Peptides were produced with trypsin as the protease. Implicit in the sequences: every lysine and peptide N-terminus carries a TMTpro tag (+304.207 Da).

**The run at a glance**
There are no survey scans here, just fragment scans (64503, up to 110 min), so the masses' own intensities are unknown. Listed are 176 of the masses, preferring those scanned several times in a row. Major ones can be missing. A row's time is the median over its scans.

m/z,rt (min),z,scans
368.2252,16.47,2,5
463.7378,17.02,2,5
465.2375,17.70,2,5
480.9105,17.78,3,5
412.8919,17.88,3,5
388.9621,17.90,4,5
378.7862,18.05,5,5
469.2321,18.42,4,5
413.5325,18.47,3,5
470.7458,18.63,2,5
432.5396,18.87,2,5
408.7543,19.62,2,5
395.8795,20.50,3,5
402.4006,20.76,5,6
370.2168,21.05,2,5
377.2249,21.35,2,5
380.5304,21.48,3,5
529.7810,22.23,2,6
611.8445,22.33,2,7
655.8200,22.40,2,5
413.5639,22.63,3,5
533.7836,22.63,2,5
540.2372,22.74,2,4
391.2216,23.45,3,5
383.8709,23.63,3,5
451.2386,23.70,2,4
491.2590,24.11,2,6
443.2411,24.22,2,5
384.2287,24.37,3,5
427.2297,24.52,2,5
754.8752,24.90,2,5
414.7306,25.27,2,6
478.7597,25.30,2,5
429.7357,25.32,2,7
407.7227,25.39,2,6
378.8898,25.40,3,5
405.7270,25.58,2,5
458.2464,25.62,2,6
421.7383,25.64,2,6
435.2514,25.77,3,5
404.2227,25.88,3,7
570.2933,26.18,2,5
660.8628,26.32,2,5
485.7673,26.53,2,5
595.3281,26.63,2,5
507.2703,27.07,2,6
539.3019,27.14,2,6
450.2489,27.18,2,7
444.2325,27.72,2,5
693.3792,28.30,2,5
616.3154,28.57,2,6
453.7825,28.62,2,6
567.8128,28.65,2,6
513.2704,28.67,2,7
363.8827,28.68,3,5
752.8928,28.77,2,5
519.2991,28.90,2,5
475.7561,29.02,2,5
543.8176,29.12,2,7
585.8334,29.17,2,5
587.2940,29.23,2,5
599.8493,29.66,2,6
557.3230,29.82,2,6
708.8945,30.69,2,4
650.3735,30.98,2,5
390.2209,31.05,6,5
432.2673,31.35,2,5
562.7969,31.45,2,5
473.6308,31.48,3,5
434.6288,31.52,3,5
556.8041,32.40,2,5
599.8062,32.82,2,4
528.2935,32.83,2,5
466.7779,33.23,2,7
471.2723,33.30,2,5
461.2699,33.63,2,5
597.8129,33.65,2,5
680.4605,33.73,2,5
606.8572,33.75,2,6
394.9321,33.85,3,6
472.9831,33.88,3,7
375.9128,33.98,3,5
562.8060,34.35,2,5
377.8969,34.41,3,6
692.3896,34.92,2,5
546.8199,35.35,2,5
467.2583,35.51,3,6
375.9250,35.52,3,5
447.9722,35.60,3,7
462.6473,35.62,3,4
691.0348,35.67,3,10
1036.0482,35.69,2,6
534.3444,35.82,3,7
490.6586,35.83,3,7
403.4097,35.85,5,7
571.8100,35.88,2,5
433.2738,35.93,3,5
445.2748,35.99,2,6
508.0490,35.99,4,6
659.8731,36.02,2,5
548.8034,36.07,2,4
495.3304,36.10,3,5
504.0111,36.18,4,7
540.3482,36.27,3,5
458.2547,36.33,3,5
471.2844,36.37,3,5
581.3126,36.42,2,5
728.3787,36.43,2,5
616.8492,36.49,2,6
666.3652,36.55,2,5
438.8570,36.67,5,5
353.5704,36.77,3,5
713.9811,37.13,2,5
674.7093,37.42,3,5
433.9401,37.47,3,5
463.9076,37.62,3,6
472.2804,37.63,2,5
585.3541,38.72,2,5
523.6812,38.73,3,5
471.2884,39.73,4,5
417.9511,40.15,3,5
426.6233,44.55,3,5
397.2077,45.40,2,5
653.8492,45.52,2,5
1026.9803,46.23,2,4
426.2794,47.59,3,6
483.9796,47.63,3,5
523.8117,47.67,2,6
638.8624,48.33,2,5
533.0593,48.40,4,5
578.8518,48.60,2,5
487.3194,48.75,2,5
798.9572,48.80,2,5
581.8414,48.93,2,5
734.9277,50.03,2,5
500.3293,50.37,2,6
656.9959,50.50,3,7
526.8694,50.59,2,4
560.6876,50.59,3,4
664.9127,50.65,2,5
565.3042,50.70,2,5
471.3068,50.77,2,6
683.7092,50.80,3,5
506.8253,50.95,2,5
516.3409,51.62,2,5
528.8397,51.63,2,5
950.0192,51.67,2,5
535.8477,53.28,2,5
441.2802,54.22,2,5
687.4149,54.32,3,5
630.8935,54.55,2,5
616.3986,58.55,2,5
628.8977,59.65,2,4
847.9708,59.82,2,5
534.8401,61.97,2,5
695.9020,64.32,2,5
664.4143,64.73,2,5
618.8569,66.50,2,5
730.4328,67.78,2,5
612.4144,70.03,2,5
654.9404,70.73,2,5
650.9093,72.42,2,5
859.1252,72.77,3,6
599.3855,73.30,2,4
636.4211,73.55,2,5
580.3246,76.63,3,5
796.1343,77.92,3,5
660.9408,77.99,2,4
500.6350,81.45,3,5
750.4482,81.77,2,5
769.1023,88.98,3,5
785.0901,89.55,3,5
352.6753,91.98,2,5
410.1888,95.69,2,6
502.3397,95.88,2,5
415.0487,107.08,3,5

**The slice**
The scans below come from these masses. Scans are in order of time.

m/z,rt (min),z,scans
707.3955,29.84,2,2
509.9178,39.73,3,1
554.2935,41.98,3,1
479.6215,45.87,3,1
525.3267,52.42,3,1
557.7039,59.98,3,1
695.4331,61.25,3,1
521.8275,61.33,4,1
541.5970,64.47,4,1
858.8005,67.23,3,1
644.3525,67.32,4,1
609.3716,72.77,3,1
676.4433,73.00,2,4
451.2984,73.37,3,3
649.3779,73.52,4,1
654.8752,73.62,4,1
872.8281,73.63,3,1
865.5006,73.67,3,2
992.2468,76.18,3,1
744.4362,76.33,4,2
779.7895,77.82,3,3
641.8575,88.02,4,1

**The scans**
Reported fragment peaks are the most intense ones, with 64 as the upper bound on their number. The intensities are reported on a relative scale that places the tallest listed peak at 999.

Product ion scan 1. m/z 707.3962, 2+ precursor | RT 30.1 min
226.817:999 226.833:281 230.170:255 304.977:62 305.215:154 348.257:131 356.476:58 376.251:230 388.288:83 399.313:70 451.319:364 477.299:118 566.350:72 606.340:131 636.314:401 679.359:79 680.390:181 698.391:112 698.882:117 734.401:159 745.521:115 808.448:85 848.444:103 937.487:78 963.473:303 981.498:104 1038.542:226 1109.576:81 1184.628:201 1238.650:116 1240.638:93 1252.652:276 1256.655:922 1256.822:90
Top hit: ATEQNDK, probability 0.99
Identified fragments:
* 305.22 = intact tag
* 348.26 = a1
* 376.25 = b1
* 451.32 = y1
* 477.30 = b2
* 566.35 = y2
* 606.34 = b3
* 680.39 = y3
* 698.39 = precursor-H2O++
* 698.88 = precursor-NH3++
* 734.40 = b4
* 808.45 = y4
* 848.44 = b5
* 937.49 = y5
* 963.47 = b6
* 1038.54 = y6

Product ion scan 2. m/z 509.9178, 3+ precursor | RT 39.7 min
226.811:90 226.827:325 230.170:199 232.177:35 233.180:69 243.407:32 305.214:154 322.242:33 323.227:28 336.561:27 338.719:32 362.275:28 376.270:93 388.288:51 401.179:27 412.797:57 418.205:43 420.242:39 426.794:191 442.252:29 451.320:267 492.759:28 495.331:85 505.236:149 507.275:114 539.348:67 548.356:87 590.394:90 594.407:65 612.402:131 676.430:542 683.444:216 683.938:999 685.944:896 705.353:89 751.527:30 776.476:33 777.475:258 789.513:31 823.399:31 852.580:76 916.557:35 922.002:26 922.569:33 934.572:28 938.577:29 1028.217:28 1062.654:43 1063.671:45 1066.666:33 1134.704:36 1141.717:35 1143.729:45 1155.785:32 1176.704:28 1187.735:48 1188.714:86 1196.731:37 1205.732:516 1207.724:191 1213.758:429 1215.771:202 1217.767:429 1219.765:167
Top hit: DSMGQSLSGGER, probability 0.90
Identified fragments:
* 305.21 = intact tag
* 401.18 = y4-NH3
* 418.21 = y4
* 420.24 = b1
* 505.24 = y5
* 507.28 = b2
* 705.35 = y7
* 823.40 = b5

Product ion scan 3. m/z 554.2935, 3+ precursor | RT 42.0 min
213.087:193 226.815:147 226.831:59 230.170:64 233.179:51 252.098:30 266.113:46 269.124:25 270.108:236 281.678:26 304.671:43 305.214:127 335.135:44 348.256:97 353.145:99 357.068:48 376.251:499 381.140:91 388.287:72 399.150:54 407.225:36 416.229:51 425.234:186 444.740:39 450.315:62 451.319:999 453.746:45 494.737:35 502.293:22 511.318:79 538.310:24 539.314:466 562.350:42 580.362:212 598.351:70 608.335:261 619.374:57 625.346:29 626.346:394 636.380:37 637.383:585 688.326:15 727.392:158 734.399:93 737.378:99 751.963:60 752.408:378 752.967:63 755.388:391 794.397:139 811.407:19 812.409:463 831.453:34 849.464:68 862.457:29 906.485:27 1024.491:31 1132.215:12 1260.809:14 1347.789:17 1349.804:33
Top hit: AYSEGPDGEK, probability 0.99
Identified fragments:
* 213.09 = int(PD)
* 270.11 = int(GPD)
* 281.68 = y2-H2O++
* 305.21 = intact tag
* 348.26 = a1
* 376.25 = b1
* 399.15 = int(EGPD)
* 416.23 = y5-H2O++
* 425.23 = y5++
* 444.74 = y6-H2O++
* 451.32 = y1
* 453.75 = y6++
* 511.32 = a2
* 539.31 = b2
* 562.35 = y2-H2O
* 580.36 = y2
* 598.35 = a3
* 608.34 = b3-H2O
* 619.37 = y3-H2O
* 626.35 = b3
* 637.38 = y3
* 727.39 = a4
* 734.40 = y4-H2O
* 737.38 = b4-H2O
* 752.41 = y4
* 755.39 = b4
* 794.40 = b5-H2O
* 812.41 = b5
* 831.45 = y5-H2O
* 849.46 = y5
* 906.49 = y6
* 1024.49 = b7

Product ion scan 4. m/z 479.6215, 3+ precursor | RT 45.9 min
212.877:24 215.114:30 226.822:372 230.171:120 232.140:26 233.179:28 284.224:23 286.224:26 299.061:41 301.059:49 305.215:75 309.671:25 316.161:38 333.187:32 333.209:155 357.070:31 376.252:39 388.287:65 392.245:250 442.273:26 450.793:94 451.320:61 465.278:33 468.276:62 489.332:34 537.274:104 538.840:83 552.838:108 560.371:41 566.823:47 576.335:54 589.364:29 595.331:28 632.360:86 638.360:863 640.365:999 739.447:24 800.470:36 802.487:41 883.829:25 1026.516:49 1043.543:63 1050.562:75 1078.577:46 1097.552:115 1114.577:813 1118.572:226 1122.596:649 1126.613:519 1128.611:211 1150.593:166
Top hit: YKGFTGR, probability 0.90
Identified fragments:
* 215.11 = y2-NH3
* 232.14 = y2
* 305.22 = intact tag
* 316.16 = y3-NH3
* 333.19 = y3
* 450.79 = b2++
* 468.28 = b1
* 537.27 = y5
* 552.84 = b4++

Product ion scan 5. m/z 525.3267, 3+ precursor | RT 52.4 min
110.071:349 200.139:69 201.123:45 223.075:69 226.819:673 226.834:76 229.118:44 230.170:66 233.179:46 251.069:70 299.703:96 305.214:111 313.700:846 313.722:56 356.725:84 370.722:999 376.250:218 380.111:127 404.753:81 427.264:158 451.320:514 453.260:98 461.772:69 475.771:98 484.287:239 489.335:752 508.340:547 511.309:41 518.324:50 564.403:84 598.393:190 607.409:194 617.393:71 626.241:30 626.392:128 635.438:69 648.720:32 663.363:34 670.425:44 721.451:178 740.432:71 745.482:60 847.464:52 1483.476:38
Top hit: ALHNLNVGK, probability 0.99
Identified fragments:
* 110.07 = imm H
* 305.21 = intact tag
* 313.70 = b3++
* 370.72 = b4++
* 376.25 = b1
* 427.26 = b5++
* 451.32 = y1
* 475.77 = b6-NH3++
* 484.29 = b6++
* 489.34 = b2
* 508.34 = y2
* 598.39 = a3
* 607.41 = y3
* 626.39 = b3
* 721.45 = y4
* 740.43 = b4

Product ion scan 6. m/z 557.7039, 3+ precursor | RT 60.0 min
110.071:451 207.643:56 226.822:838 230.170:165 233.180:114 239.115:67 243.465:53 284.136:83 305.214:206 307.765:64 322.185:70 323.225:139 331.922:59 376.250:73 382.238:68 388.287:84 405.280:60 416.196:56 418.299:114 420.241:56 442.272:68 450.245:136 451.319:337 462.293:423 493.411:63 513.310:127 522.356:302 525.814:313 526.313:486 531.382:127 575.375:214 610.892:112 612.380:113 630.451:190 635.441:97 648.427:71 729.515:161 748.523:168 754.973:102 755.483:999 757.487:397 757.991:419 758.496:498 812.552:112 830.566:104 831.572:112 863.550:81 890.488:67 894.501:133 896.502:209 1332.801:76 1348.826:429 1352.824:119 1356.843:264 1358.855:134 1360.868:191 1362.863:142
Top hit: AKDLLAK, probability 0.99
Identified fragments:
* 305.21 = intact tag
* 376.25 = b1
* 451.32 = y1
* 462.29 = b3++
* 522.36 = y2
* 575.38 = b5++
* 610.89 = b6++
* 635.44 = y3
* 648.43 = y6++
* 748.52 = y4
* 863.55 = y5

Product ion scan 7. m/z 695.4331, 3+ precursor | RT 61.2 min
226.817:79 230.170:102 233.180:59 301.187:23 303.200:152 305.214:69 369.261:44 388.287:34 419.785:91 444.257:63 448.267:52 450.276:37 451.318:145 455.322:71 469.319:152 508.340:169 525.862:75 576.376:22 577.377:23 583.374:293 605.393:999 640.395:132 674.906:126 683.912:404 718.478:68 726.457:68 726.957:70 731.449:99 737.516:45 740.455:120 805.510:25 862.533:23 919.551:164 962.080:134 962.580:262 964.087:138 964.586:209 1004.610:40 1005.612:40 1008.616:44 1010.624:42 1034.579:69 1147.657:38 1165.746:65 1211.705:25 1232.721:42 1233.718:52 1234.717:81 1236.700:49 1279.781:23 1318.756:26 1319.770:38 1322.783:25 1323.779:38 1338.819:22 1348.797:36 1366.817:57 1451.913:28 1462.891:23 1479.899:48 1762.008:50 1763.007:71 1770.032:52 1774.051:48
Top hit: KTVLDGGSLPGK, probability 0.99
Identified fragments:
* 303.20 = y3++
* 305.21 = intact tag
* 369.26 = b1++
* 419.79 = b2++
* 451.32 = y1
* 469.32 = b3++
* 508.34 = y2
* 525.86 = b4++
* 583.37 = b5++
* 605.39 = y3
* 640.40 = b7++
* 674.91 = b8-H2O++
* 683.91 = b8++
* 718.48 = y4
* 731.45 = b9-H2O++
* 737.52 = b1
* 740.46 = b9++
* 805.51 = y5
* 862.53 = y6
* 919.55 = y7
* 1034.58 = y8
* 1147.66 = y9
* 1165.75 = b5
* 1279.78 = b7
* 1338.82 = a8
* 1348.80 = b8-H2O
* 1366.82 = b8
* 1451.91 = a9
* 1479.90 = b9

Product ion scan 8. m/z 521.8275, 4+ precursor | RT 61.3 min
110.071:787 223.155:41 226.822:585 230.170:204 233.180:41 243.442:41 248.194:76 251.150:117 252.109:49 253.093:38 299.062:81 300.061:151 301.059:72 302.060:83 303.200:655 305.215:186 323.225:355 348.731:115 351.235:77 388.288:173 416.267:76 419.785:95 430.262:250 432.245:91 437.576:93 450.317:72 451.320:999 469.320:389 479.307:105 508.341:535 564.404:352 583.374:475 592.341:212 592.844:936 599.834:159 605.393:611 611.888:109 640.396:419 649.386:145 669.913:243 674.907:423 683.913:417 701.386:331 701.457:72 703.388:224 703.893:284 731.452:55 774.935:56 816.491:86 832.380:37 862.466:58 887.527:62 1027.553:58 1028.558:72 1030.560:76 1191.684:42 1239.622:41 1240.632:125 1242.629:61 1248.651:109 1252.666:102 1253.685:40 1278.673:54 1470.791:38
The same neutral mass as scan 7, at another charge and at about the same time. Recurring here: scan 7's b3++, b5++, b7++, b8++, y1, y2, y3 and y3++.
Top hit: KTVLDGGSLPGK, probability 0.99
Identified fragments:
* 303.20 = y3++
* 305.22 = intact tag
* 419.79 = b2++
* 451.32 = y1
* 469.32 = b3++
* 508.34 = y2
* 583.37 = b5++
* 605.39 = y3
* 611.89 = b6++
* 640.40 = b7++
* 674.91 = b8-H2O++
* 683.91 = b8++
* 701.46 = y4-NH3
* 731.45 = b9-H2O++

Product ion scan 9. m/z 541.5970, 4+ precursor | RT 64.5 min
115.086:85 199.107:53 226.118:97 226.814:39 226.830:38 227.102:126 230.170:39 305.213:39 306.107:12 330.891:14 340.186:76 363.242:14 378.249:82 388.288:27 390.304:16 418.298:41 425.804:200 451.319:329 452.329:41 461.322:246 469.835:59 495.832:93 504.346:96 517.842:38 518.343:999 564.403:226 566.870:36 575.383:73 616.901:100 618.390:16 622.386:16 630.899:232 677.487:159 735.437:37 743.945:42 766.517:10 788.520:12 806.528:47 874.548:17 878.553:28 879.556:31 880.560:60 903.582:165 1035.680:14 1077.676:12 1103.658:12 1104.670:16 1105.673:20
Top hit: LKANPQPELLK, probability 0.99
Identified fragments:
* 199.11 = int(PE-CO)
* 226.12 = int(PQ)
* 227.10 = int(PE)
* 305.21 = intact tag
* 340.19 = int(PEL)
* 390.30 = a1
* 418.30 = b1
* 425.80 = b2++
* 451.32 = y1
* 461.32 = b3++
* 504.35 = int(KA)
* 518.34 = b4++
* 564.40 = y2
* 566.87 = b5++
* 618.39 = int(KAN)
* 622.39 = b6-NH3++
* 630.90 = b6++
* 677.49 = y3
* 735.44 = b8-NH3++
* 743.95 = b8++
* 788.52 = y4-H2O
* 806.53 = y4
* 903.58 = y5
* 1035.68 = b4

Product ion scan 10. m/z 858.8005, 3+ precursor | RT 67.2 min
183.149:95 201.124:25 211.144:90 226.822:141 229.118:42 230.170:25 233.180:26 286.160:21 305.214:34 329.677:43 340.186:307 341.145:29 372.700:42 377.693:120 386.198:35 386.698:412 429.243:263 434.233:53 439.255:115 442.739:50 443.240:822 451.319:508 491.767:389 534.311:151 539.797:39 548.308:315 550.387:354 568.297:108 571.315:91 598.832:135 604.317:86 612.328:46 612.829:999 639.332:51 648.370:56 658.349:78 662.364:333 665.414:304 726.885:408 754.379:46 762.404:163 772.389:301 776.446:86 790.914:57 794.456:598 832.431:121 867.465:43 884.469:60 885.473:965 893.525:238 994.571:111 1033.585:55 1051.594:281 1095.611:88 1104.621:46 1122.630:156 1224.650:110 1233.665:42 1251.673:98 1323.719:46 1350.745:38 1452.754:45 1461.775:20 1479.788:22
Top hit: EHSNLPIEVEAGTVEDVK, probability 0.98
Identified fragments:
* 183.15 = int(LP-CO)
* 201.12 = int(TV)
* 211.14 = int(LP)
* 229.12 = int(EV)
* 286.16 = b2++
* 305.21 = intact tag
* 329.68 = b3++
* 340.19 = int(PIE)
* 377.69 = b4-H2O++
* 386.70 = b4++
* 434.23 = b5-H2O++
* 439.26 = int(PIEV)
* 443.24 = b5++
* 451.32 = y1
* 491.77 = b6++
* 539.80 = b7-NH3++
* 548.31 = b7++
* 550.39 = y2
* 568.30 = int(PIEVE)
* 571.32 = b2
* 604.32 = b8-NH3++
* 612.83 = b8++
* 639.33 = int(PIEVEA)
* 658.35 = b3
* 662.36 = b9++
* 665.41 = y3
* 726.89 = b10++
* 754.38 = b4-H2O
* 762.40 = b11++
* 772.39 = b4
* 776.45 = y4-H2O
* 790.91 = b12++
* 794.46 = y4
* 832.43 = b13-H2O++
* 867.47 = b5-H2O
* 885.47 = b5
* 893.53 = y5
* 994.57 = y6
* 1033.59 = y7-H2O
* 1051.59 = y7
* 1095.61 = b7
* 1104.62 = y8-H2O
* 1122.63 = y8
* 1224.65 = b8
* 1233.67 = y9-H2O
* 1251.67 = y9
* 1323.72 = b9
* 1350.75 = y10
* 1452.75 = b10
* 1461.78 = y11-H2O
* 1479.79 = y11

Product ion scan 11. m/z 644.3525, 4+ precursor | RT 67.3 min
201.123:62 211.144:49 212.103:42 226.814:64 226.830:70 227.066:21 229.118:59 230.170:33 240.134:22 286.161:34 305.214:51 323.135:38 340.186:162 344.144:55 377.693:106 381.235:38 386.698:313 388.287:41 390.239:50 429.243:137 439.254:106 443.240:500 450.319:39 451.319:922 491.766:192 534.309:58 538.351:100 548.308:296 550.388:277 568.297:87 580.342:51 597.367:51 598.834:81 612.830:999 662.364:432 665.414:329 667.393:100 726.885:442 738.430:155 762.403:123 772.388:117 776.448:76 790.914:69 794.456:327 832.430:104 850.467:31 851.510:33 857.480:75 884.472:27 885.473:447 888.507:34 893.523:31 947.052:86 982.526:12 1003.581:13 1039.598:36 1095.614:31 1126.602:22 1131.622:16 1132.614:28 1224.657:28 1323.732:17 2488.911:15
Same neutral mass as scan 10, in a different charge state and at about the same time. The peaks in common include scan 10's b10++, b11++, b12++, y1, y2, y3, y4 and y5.
Top hit: EHSNLPIEVEAGTVEDVK, probability 0.99
Identified fragments:
* 201.12 = int(TV)
* 211.14 = int(LP)
* 229.12 = int(EV)
* 286.16 = b2++
* 305.21 = intact tag
* 340.19 = int(PIE)
* 344.14 = int(VED)
* 377.69 = b4-H2O++
* 386.70 = b4++
* 439.25 = int(PIEV)
* 443.24 = b5++
* 451.32 = y1
* 491.77 = b6++
* 548.31 = b7++
* 550.39 = y2
* 568.30 = int(PIEVE)
* 612.83 = b8++
* 662.36 = b9++
* 665.41 = y3
* 726.89 = b10++
* 762.40 = b11++
* 772.39 = b4
* 776.45 = y4-H2O
* 790.91 = b12++
* 794.46 = y4
* 832.43 = b13-H2O++
* 857.48 = a5
* 885.47 = b5
* 893.52 = y5
* 982.53 = b6
* 1095.61 = b7
* 1224.66 = b8

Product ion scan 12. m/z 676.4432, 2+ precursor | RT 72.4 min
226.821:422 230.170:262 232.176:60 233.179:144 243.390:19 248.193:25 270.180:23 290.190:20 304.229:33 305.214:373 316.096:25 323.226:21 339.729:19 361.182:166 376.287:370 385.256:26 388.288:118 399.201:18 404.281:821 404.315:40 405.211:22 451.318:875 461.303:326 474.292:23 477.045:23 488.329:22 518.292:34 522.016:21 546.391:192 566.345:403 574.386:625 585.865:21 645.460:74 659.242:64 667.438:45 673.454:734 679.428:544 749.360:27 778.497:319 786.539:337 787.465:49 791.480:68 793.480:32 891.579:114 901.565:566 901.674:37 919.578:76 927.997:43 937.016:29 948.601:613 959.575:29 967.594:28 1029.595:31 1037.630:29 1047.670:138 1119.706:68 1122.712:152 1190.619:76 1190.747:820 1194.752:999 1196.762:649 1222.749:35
Top hit: VGLVLDK, probability 0.99
Identified fragments:
* 270.18 = int(GLV)
* 305.21 = intact tag
* 376.29 = a1
* 404.28 = b1
* 451.32 = y1
* 461.30 = b2
* 546.39 = a3
* 566.35 = y2
* 574.39 = b3
* 645.46 = a4
* 667.44 = precursor-H2O++
* 673.45 = b4
* 679.43 = y3
* 778.50 = y4
* 786.54 = b5
* 891.58 = y5
* 901.57 = b6
* 948.60 = y6

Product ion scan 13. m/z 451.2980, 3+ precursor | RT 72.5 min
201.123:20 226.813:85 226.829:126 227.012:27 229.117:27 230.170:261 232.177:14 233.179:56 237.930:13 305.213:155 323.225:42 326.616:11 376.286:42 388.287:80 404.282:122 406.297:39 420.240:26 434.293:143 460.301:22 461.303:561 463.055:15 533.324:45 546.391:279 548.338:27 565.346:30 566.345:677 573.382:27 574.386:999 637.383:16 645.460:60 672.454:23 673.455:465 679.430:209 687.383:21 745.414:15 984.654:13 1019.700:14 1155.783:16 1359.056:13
Same neutral mass as scan 12, in a different charge state and at about the same time. Recurring here: that scan's b1, b2, b3, b4, y2 and y3.
Top hit: VGLVLDK, probability 0.90
Identified fragments:
* 201.12 = int(LD-CO)
* 229.12 = int(LD)
* 305.21 = intact tag
* 376.29 = a1
* 404.28 = b1
* 434.29 = y1-NH3
* 461.30 = b2
* 546.39 = a3
* 548.34 = y2-H2O
* 566.35 = y2
* 574.39 = b3
* 645.46 = a4
* 673.46 = b4
* 679.43 = y3

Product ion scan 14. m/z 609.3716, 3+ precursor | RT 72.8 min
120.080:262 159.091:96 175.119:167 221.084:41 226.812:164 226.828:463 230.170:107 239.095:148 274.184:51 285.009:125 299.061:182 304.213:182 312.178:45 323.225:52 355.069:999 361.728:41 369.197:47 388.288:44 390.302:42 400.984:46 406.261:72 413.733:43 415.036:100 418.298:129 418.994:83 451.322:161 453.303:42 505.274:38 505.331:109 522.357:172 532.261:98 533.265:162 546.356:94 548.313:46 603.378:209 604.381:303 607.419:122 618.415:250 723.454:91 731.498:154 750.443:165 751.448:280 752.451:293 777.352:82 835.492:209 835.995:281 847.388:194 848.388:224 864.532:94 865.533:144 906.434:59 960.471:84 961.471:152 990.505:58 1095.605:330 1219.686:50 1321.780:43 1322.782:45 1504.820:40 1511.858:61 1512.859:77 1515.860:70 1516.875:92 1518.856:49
Top hit: TVLIPFEN[Deamidated]KR, probability 0.99
Identified fragments:
* 120.08 = imm F
* 175.12 = y1
* 304.21 = y2++
* 361.73 = y3++
* 406.26 = b1
* 505.33 = b2
* 548.31 = y6++
* 607.42 = y2
* 618.42 = b3
* 731.50 = b4
* 1095.61 = y6
* 1219.69 = b8
* 1321.78 = y8
* 1322.78 = y8 isotope

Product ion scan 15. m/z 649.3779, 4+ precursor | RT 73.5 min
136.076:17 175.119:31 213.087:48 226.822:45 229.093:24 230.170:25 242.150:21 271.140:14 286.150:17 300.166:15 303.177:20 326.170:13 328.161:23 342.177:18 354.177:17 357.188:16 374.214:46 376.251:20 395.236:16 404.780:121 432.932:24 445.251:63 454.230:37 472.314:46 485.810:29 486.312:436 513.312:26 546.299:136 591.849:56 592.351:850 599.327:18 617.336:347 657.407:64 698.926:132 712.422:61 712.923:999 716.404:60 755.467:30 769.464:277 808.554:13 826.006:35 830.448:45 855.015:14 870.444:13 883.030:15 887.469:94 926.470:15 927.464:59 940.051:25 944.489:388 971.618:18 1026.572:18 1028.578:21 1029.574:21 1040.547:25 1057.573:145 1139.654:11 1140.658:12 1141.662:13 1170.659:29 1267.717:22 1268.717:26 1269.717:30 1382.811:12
Top hit: AKYPDLQIIGGNVATAAGAR, probability 0.99
Identified fragments:
* 136.08 = imm Y
* 175.12 = y1
* 213.09 = int(PD)
* 229.09 = int(GGN)
* 242.15 = int(LQ)
* 271.14 = int(GNV)
* 286.15 = y3-NH3
* 300.17 = y7-H2O++
* 303.18 = y3
* 326.17 = int(PDL)
* 328.16 = int(GGNV)
* 342.18 = int(IGGN)
* 357.19 = y4-NH3
* 374.21 = y4
* 376.25 = b1
* 404.78 = b2++
* 445.25 = y5
* 454.23 = int(PDLQ)
* 486.31 = b3++
* 546.30 = y6
* 592.35 = b5++
* 599.33 = y7-H2O
* 617.34 = y7
* 712.92 = b7++
* 716.40 = y8
* 769.46 = b8++
* 808.55 = b2
* 826.01 = b9++
* 830.45 = y9
* 870.44 = y10-NH3
* 883.03 = b11++
* 887.47 = y10
* 927.46 = y11-NH3
* 940.05 = b12++
* 944.49 = y11
* 971.62 = b3
* 1040.55 = y12-NH3
* 1057.57 = y12
* 1170.66 = y13

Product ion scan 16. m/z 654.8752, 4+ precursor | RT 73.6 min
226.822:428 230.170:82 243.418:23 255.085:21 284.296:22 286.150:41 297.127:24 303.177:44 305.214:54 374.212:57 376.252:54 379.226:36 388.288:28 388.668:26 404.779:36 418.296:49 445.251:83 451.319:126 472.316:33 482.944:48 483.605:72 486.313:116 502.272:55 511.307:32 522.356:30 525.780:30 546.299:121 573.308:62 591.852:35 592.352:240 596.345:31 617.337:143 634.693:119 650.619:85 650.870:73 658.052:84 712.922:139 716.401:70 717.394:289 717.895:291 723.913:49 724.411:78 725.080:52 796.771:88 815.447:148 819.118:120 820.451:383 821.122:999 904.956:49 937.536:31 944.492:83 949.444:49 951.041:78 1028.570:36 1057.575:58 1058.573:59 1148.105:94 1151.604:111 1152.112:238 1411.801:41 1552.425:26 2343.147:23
Relative to scan 15, the neutral mass is about 21.99 Da heavier. Recurring here: that scan's y3, y4, y5, y6, y7, y8, y11 and y12. Shifted by that mass, divided by the ion's charge: that scan's b7++ to 723.91, b12++ to 951.04.
Top hit: AKYPDLQIIGGNVATAAGAR + a sodium ion in place of a proton (+21.982 Da) (site open), probability 0.90
Identified fragments:
* 286.15 = y3-NH3
* 303.18 = y3
* 305.21 = intact tag
* 374.21 = y4
* 376.25 = b1
* 404.78 = b2++
* 445.25 = y5
* 486.31 = b3++
* 546.30 = y6
* 617.34 = y7
* 650.62 = precursor-NH3++++
* 650.87 = precursor-NH3++++ isotope
* 716.40 = y8
* 723.91 = b7++
* 724.41 = b7++ isotope
* 944.49 = y11
* 951.04 = b12++
* 1057.58 = y12
* 1058.57 = y12 isotope
* 1411.80 = y15

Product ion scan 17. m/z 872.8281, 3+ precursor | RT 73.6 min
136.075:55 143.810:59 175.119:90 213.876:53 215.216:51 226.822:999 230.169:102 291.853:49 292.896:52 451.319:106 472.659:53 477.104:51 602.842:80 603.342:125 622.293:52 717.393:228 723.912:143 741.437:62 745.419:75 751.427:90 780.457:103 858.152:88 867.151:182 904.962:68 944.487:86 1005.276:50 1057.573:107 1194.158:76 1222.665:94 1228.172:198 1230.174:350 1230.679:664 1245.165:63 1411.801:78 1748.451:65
Top hit: AKYPDLQIIGGNVATAAGAR with a sodium ion in place of a proton (+21.982 Da); the site is not settled, probability 0.40
Identified fragments:
* 136.08 = imm Y
* 175.12 = y1
* 603.34 = b5++
* 723.91 = b7++
* 780.46 = b8++
* 867.15 = precursor-NH3+++
* 904.96 = y18++
* 944.49 = y11
* 1057.57 = y12
* 1411.80 = y15

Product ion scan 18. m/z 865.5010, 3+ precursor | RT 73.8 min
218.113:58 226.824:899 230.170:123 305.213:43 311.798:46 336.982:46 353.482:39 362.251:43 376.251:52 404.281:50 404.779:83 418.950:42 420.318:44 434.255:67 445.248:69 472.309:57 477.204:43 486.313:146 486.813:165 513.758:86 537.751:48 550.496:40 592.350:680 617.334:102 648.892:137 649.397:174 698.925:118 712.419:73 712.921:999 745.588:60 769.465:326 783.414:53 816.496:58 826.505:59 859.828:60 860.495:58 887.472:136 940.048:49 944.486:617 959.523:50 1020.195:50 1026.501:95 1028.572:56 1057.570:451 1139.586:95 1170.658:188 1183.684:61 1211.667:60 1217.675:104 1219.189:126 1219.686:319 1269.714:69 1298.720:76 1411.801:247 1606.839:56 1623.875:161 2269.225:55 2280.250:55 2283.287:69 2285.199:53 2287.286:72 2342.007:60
The same neutral mass as scan 15, in a different charge state and at about the same time. The peaks in common include scan 15's b8++, b12++, y5, y7, y10, y11, y12 and y13.
Top hit: AKYPDLQIIGGNVATAAGAR, probability 0.99
Identified fragments:
* 305.21 = intact tag
* 376.25 = b1
* 404.78 = b2++
* 445.25 = y5
* 486.31 = b3++
* 486.81 = b3++ isotope
* 592.35 = b5++
* 617.33 = y7
* 648.89 = b6++
* 649.40 = b6++ isotope
* 712.92 = b7++
* 769.47 = b8++
* 859.83 = precursor-NH3+++
* 887.47 = y10
* 940.05 = b12++
* 944.49 = y11
* 1057.57 = y12
* 1170.66 = y13
* 1183.68 = b5
* 1298.72 = y14
* 1411.80 = y15
* 1606.84 = y17-NH3
* 1623.88 = y17

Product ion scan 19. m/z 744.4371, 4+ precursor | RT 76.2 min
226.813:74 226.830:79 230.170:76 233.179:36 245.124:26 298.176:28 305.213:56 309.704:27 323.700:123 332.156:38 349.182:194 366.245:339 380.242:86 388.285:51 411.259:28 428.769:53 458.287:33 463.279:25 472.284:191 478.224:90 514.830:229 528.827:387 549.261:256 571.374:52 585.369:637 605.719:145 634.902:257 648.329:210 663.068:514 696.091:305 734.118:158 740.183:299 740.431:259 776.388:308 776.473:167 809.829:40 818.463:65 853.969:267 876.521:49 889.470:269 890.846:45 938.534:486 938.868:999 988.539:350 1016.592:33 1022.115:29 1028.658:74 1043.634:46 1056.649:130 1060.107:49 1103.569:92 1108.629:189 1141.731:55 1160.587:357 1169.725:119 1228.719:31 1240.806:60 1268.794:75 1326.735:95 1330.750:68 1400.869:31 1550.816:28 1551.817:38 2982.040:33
Top hit: RANIPSILVNKGDVIQVAESSR, probability 0.99
Identified fragments:
* 245.12 = y2-NH3
* 298.18 = int(IPS)
* 305.21 = intact tag
* 323.70 = b3++
* 332.16 = y3-NH3
* 349.18 = y3
* 380.24 = b4++
* 411.26 = int(IPSI)
* 428.77 = b5++
* 463.28 = b6-H2O++
* 472.28 = b6++
* 478.22 = y4
* 528.83 = b7++
* 549.26 = y5
* 585.37 = b8++
* 605.72 = b11+++
* 634.90 = b9++
* 648.33 = y6
* 663.07 = b13+++
* 696.09 = b14+++
* 740.18 = precursor-NH3++++
* 740.43 = precursor-NH3++++ isotope
* 776.39 = y7
* 776.47 = b16+++
* 853.97 = y13++
* 889.47 = y8
* 988.54 = y9
* 1016.59 = y16++
* 1043.63 = b14++
* 1056.65 = b7
* 1060.11 = y17++
* 1103.57 = y10
* 1108.63 = y18++
* 1141.73 = a8
* 1160.59 = y11
* 1169.73 = b8
* 1240.81 = a9
* 1268.79 = b9

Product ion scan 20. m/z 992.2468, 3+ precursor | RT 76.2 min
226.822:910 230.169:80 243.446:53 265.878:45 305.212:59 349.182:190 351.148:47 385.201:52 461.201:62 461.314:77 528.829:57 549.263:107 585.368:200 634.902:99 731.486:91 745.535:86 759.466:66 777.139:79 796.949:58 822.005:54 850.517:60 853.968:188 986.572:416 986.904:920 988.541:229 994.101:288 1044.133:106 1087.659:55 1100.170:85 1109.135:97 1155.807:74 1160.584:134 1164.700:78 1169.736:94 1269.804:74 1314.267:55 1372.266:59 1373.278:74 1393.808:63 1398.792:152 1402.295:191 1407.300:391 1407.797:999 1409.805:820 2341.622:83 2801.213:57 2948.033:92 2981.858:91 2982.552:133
Same neutral mass as scan 19, at another charge and at about the same time. The peaks in common include scan 19's b8, b8++, b9++, y3, y5, y9, y11 and y13++.
Top hit: RANIPSILVNKGDVIQVAESSR, probability 0.99
Identified fragments:
* 305.21 = intact tag
* 349.18 = y3
* 461.20 = y4-NH3
* 461.31 = b1
* 528.83 = b7++
* 549.26 = y5
* 585.37 = b8++
* 634.90 = b9++
* 796.95 = y12++
* 853.97 = y13++
* 986.57 = precursor-NH3+++
* 986.90 = precursor-NH3+++ isotope
* 988.54 = y9
* 994.10 = b13++
* 1100.17 = b15++
* 1160.58 = y11
* 1169.74 = b8

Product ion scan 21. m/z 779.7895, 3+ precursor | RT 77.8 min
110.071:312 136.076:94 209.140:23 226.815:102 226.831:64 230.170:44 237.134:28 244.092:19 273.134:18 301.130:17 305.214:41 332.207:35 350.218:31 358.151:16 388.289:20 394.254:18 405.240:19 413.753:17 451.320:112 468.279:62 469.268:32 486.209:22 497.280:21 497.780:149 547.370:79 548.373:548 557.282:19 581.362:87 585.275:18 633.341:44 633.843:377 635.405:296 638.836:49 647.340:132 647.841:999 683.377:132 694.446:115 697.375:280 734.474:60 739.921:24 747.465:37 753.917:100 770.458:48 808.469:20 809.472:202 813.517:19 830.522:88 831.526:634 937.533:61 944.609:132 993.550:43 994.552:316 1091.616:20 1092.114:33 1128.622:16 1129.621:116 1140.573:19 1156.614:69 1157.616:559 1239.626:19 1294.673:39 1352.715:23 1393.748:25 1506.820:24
Top hit: YLLDQGYHVIPVSPK, probability 0.99
Identified fragments:
* 110.07 = imm H
* 136.08 = imm Y
* 209.14 = int(HV-CO)
* 237.13 = int(HV)
* 244.09 = int(DQ)
* 273.13 = int(YH-CO)
* 301.13 = int(YH)
* 305.21 = intact tag
* 350.22 = int(HVI)
* 358.15 = int(GYH)
* 451.32 = y1
* 468.28 = b1
* 486.21 = int(QGYH)
* 548.37 = y2
* 581.36 = b2
* 635.41 = y3
* 638.84 = b8-H2O++
* 647.84 = b8++
* 694.45 = b3
* 697.38 = b9++
* 734.47 = y4
* 753.92 = b10++
* 809.47 = b4
* 813.52 = y5-H2O
* 831.53 = y5
* 937.53 = b5
* 944.61 = y6
* 994.55 = b6
* 1129.62 = a7
* 1157.62 = b7
* 1294.67 = b8
* 1393.75 = b9
* 1506.82 = b10

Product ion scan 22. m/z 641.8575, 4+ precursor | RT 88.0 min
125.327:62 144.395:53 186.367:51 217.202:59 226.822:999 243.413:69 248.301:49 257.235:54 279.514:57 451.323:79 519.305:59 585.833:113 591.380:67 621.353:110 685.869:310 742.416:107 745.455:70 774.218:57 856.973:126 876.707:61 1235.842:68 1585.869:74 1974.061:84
Top hit: unassigned

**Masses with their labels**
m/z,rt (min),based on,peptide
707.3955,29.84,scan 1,ATEQNDK
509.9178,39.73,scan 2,DSMGQSLSGGER
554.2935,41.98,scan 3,AYSEGPDGEK
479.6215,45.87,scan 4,YKGFTGR
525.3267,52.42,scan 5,ALHNLNVGK
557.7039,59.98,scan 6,AKDLLAK
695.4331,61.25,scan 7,KTVLDGGSLPGK
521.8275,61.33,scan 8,KTVLDGGSLPGK
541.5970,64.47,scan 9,LKANPQPELLK
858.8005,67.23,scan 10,EHSNLPIEVEAGTVEDVK
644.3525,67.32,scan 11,EHSNLPIEVEAGTVEDVK
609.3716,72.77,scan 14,TVLIPFEN[Deamidated]KR
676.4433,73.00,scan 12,VGLVLDK
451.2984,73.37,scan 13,VGLVLDK
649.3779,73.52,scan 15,AKYPDLQIIGGNVATAAGAR
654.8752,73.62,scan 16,AKYPDLQIIGGNVATAAGAR with a sodium ion in place of a proton (+21.982 Da) (unlocalised)
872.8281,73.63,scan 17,"AKYPDLQIIGGNVATAAGAR, carrying a sodium ion in place of a proton (+21.982 Da) at an undetermined site (only a guess)"
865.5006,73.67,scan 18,AKYPDLQIIGGNVATAAGAR
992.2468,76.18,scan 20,RANIPSILVNKGDVIQVAESSR
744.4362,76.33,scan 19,RANIPSILVNKGDVIQVAESSR
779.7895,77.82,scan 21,YLLDQGYHVIPVSPK
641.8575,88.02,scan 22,unknown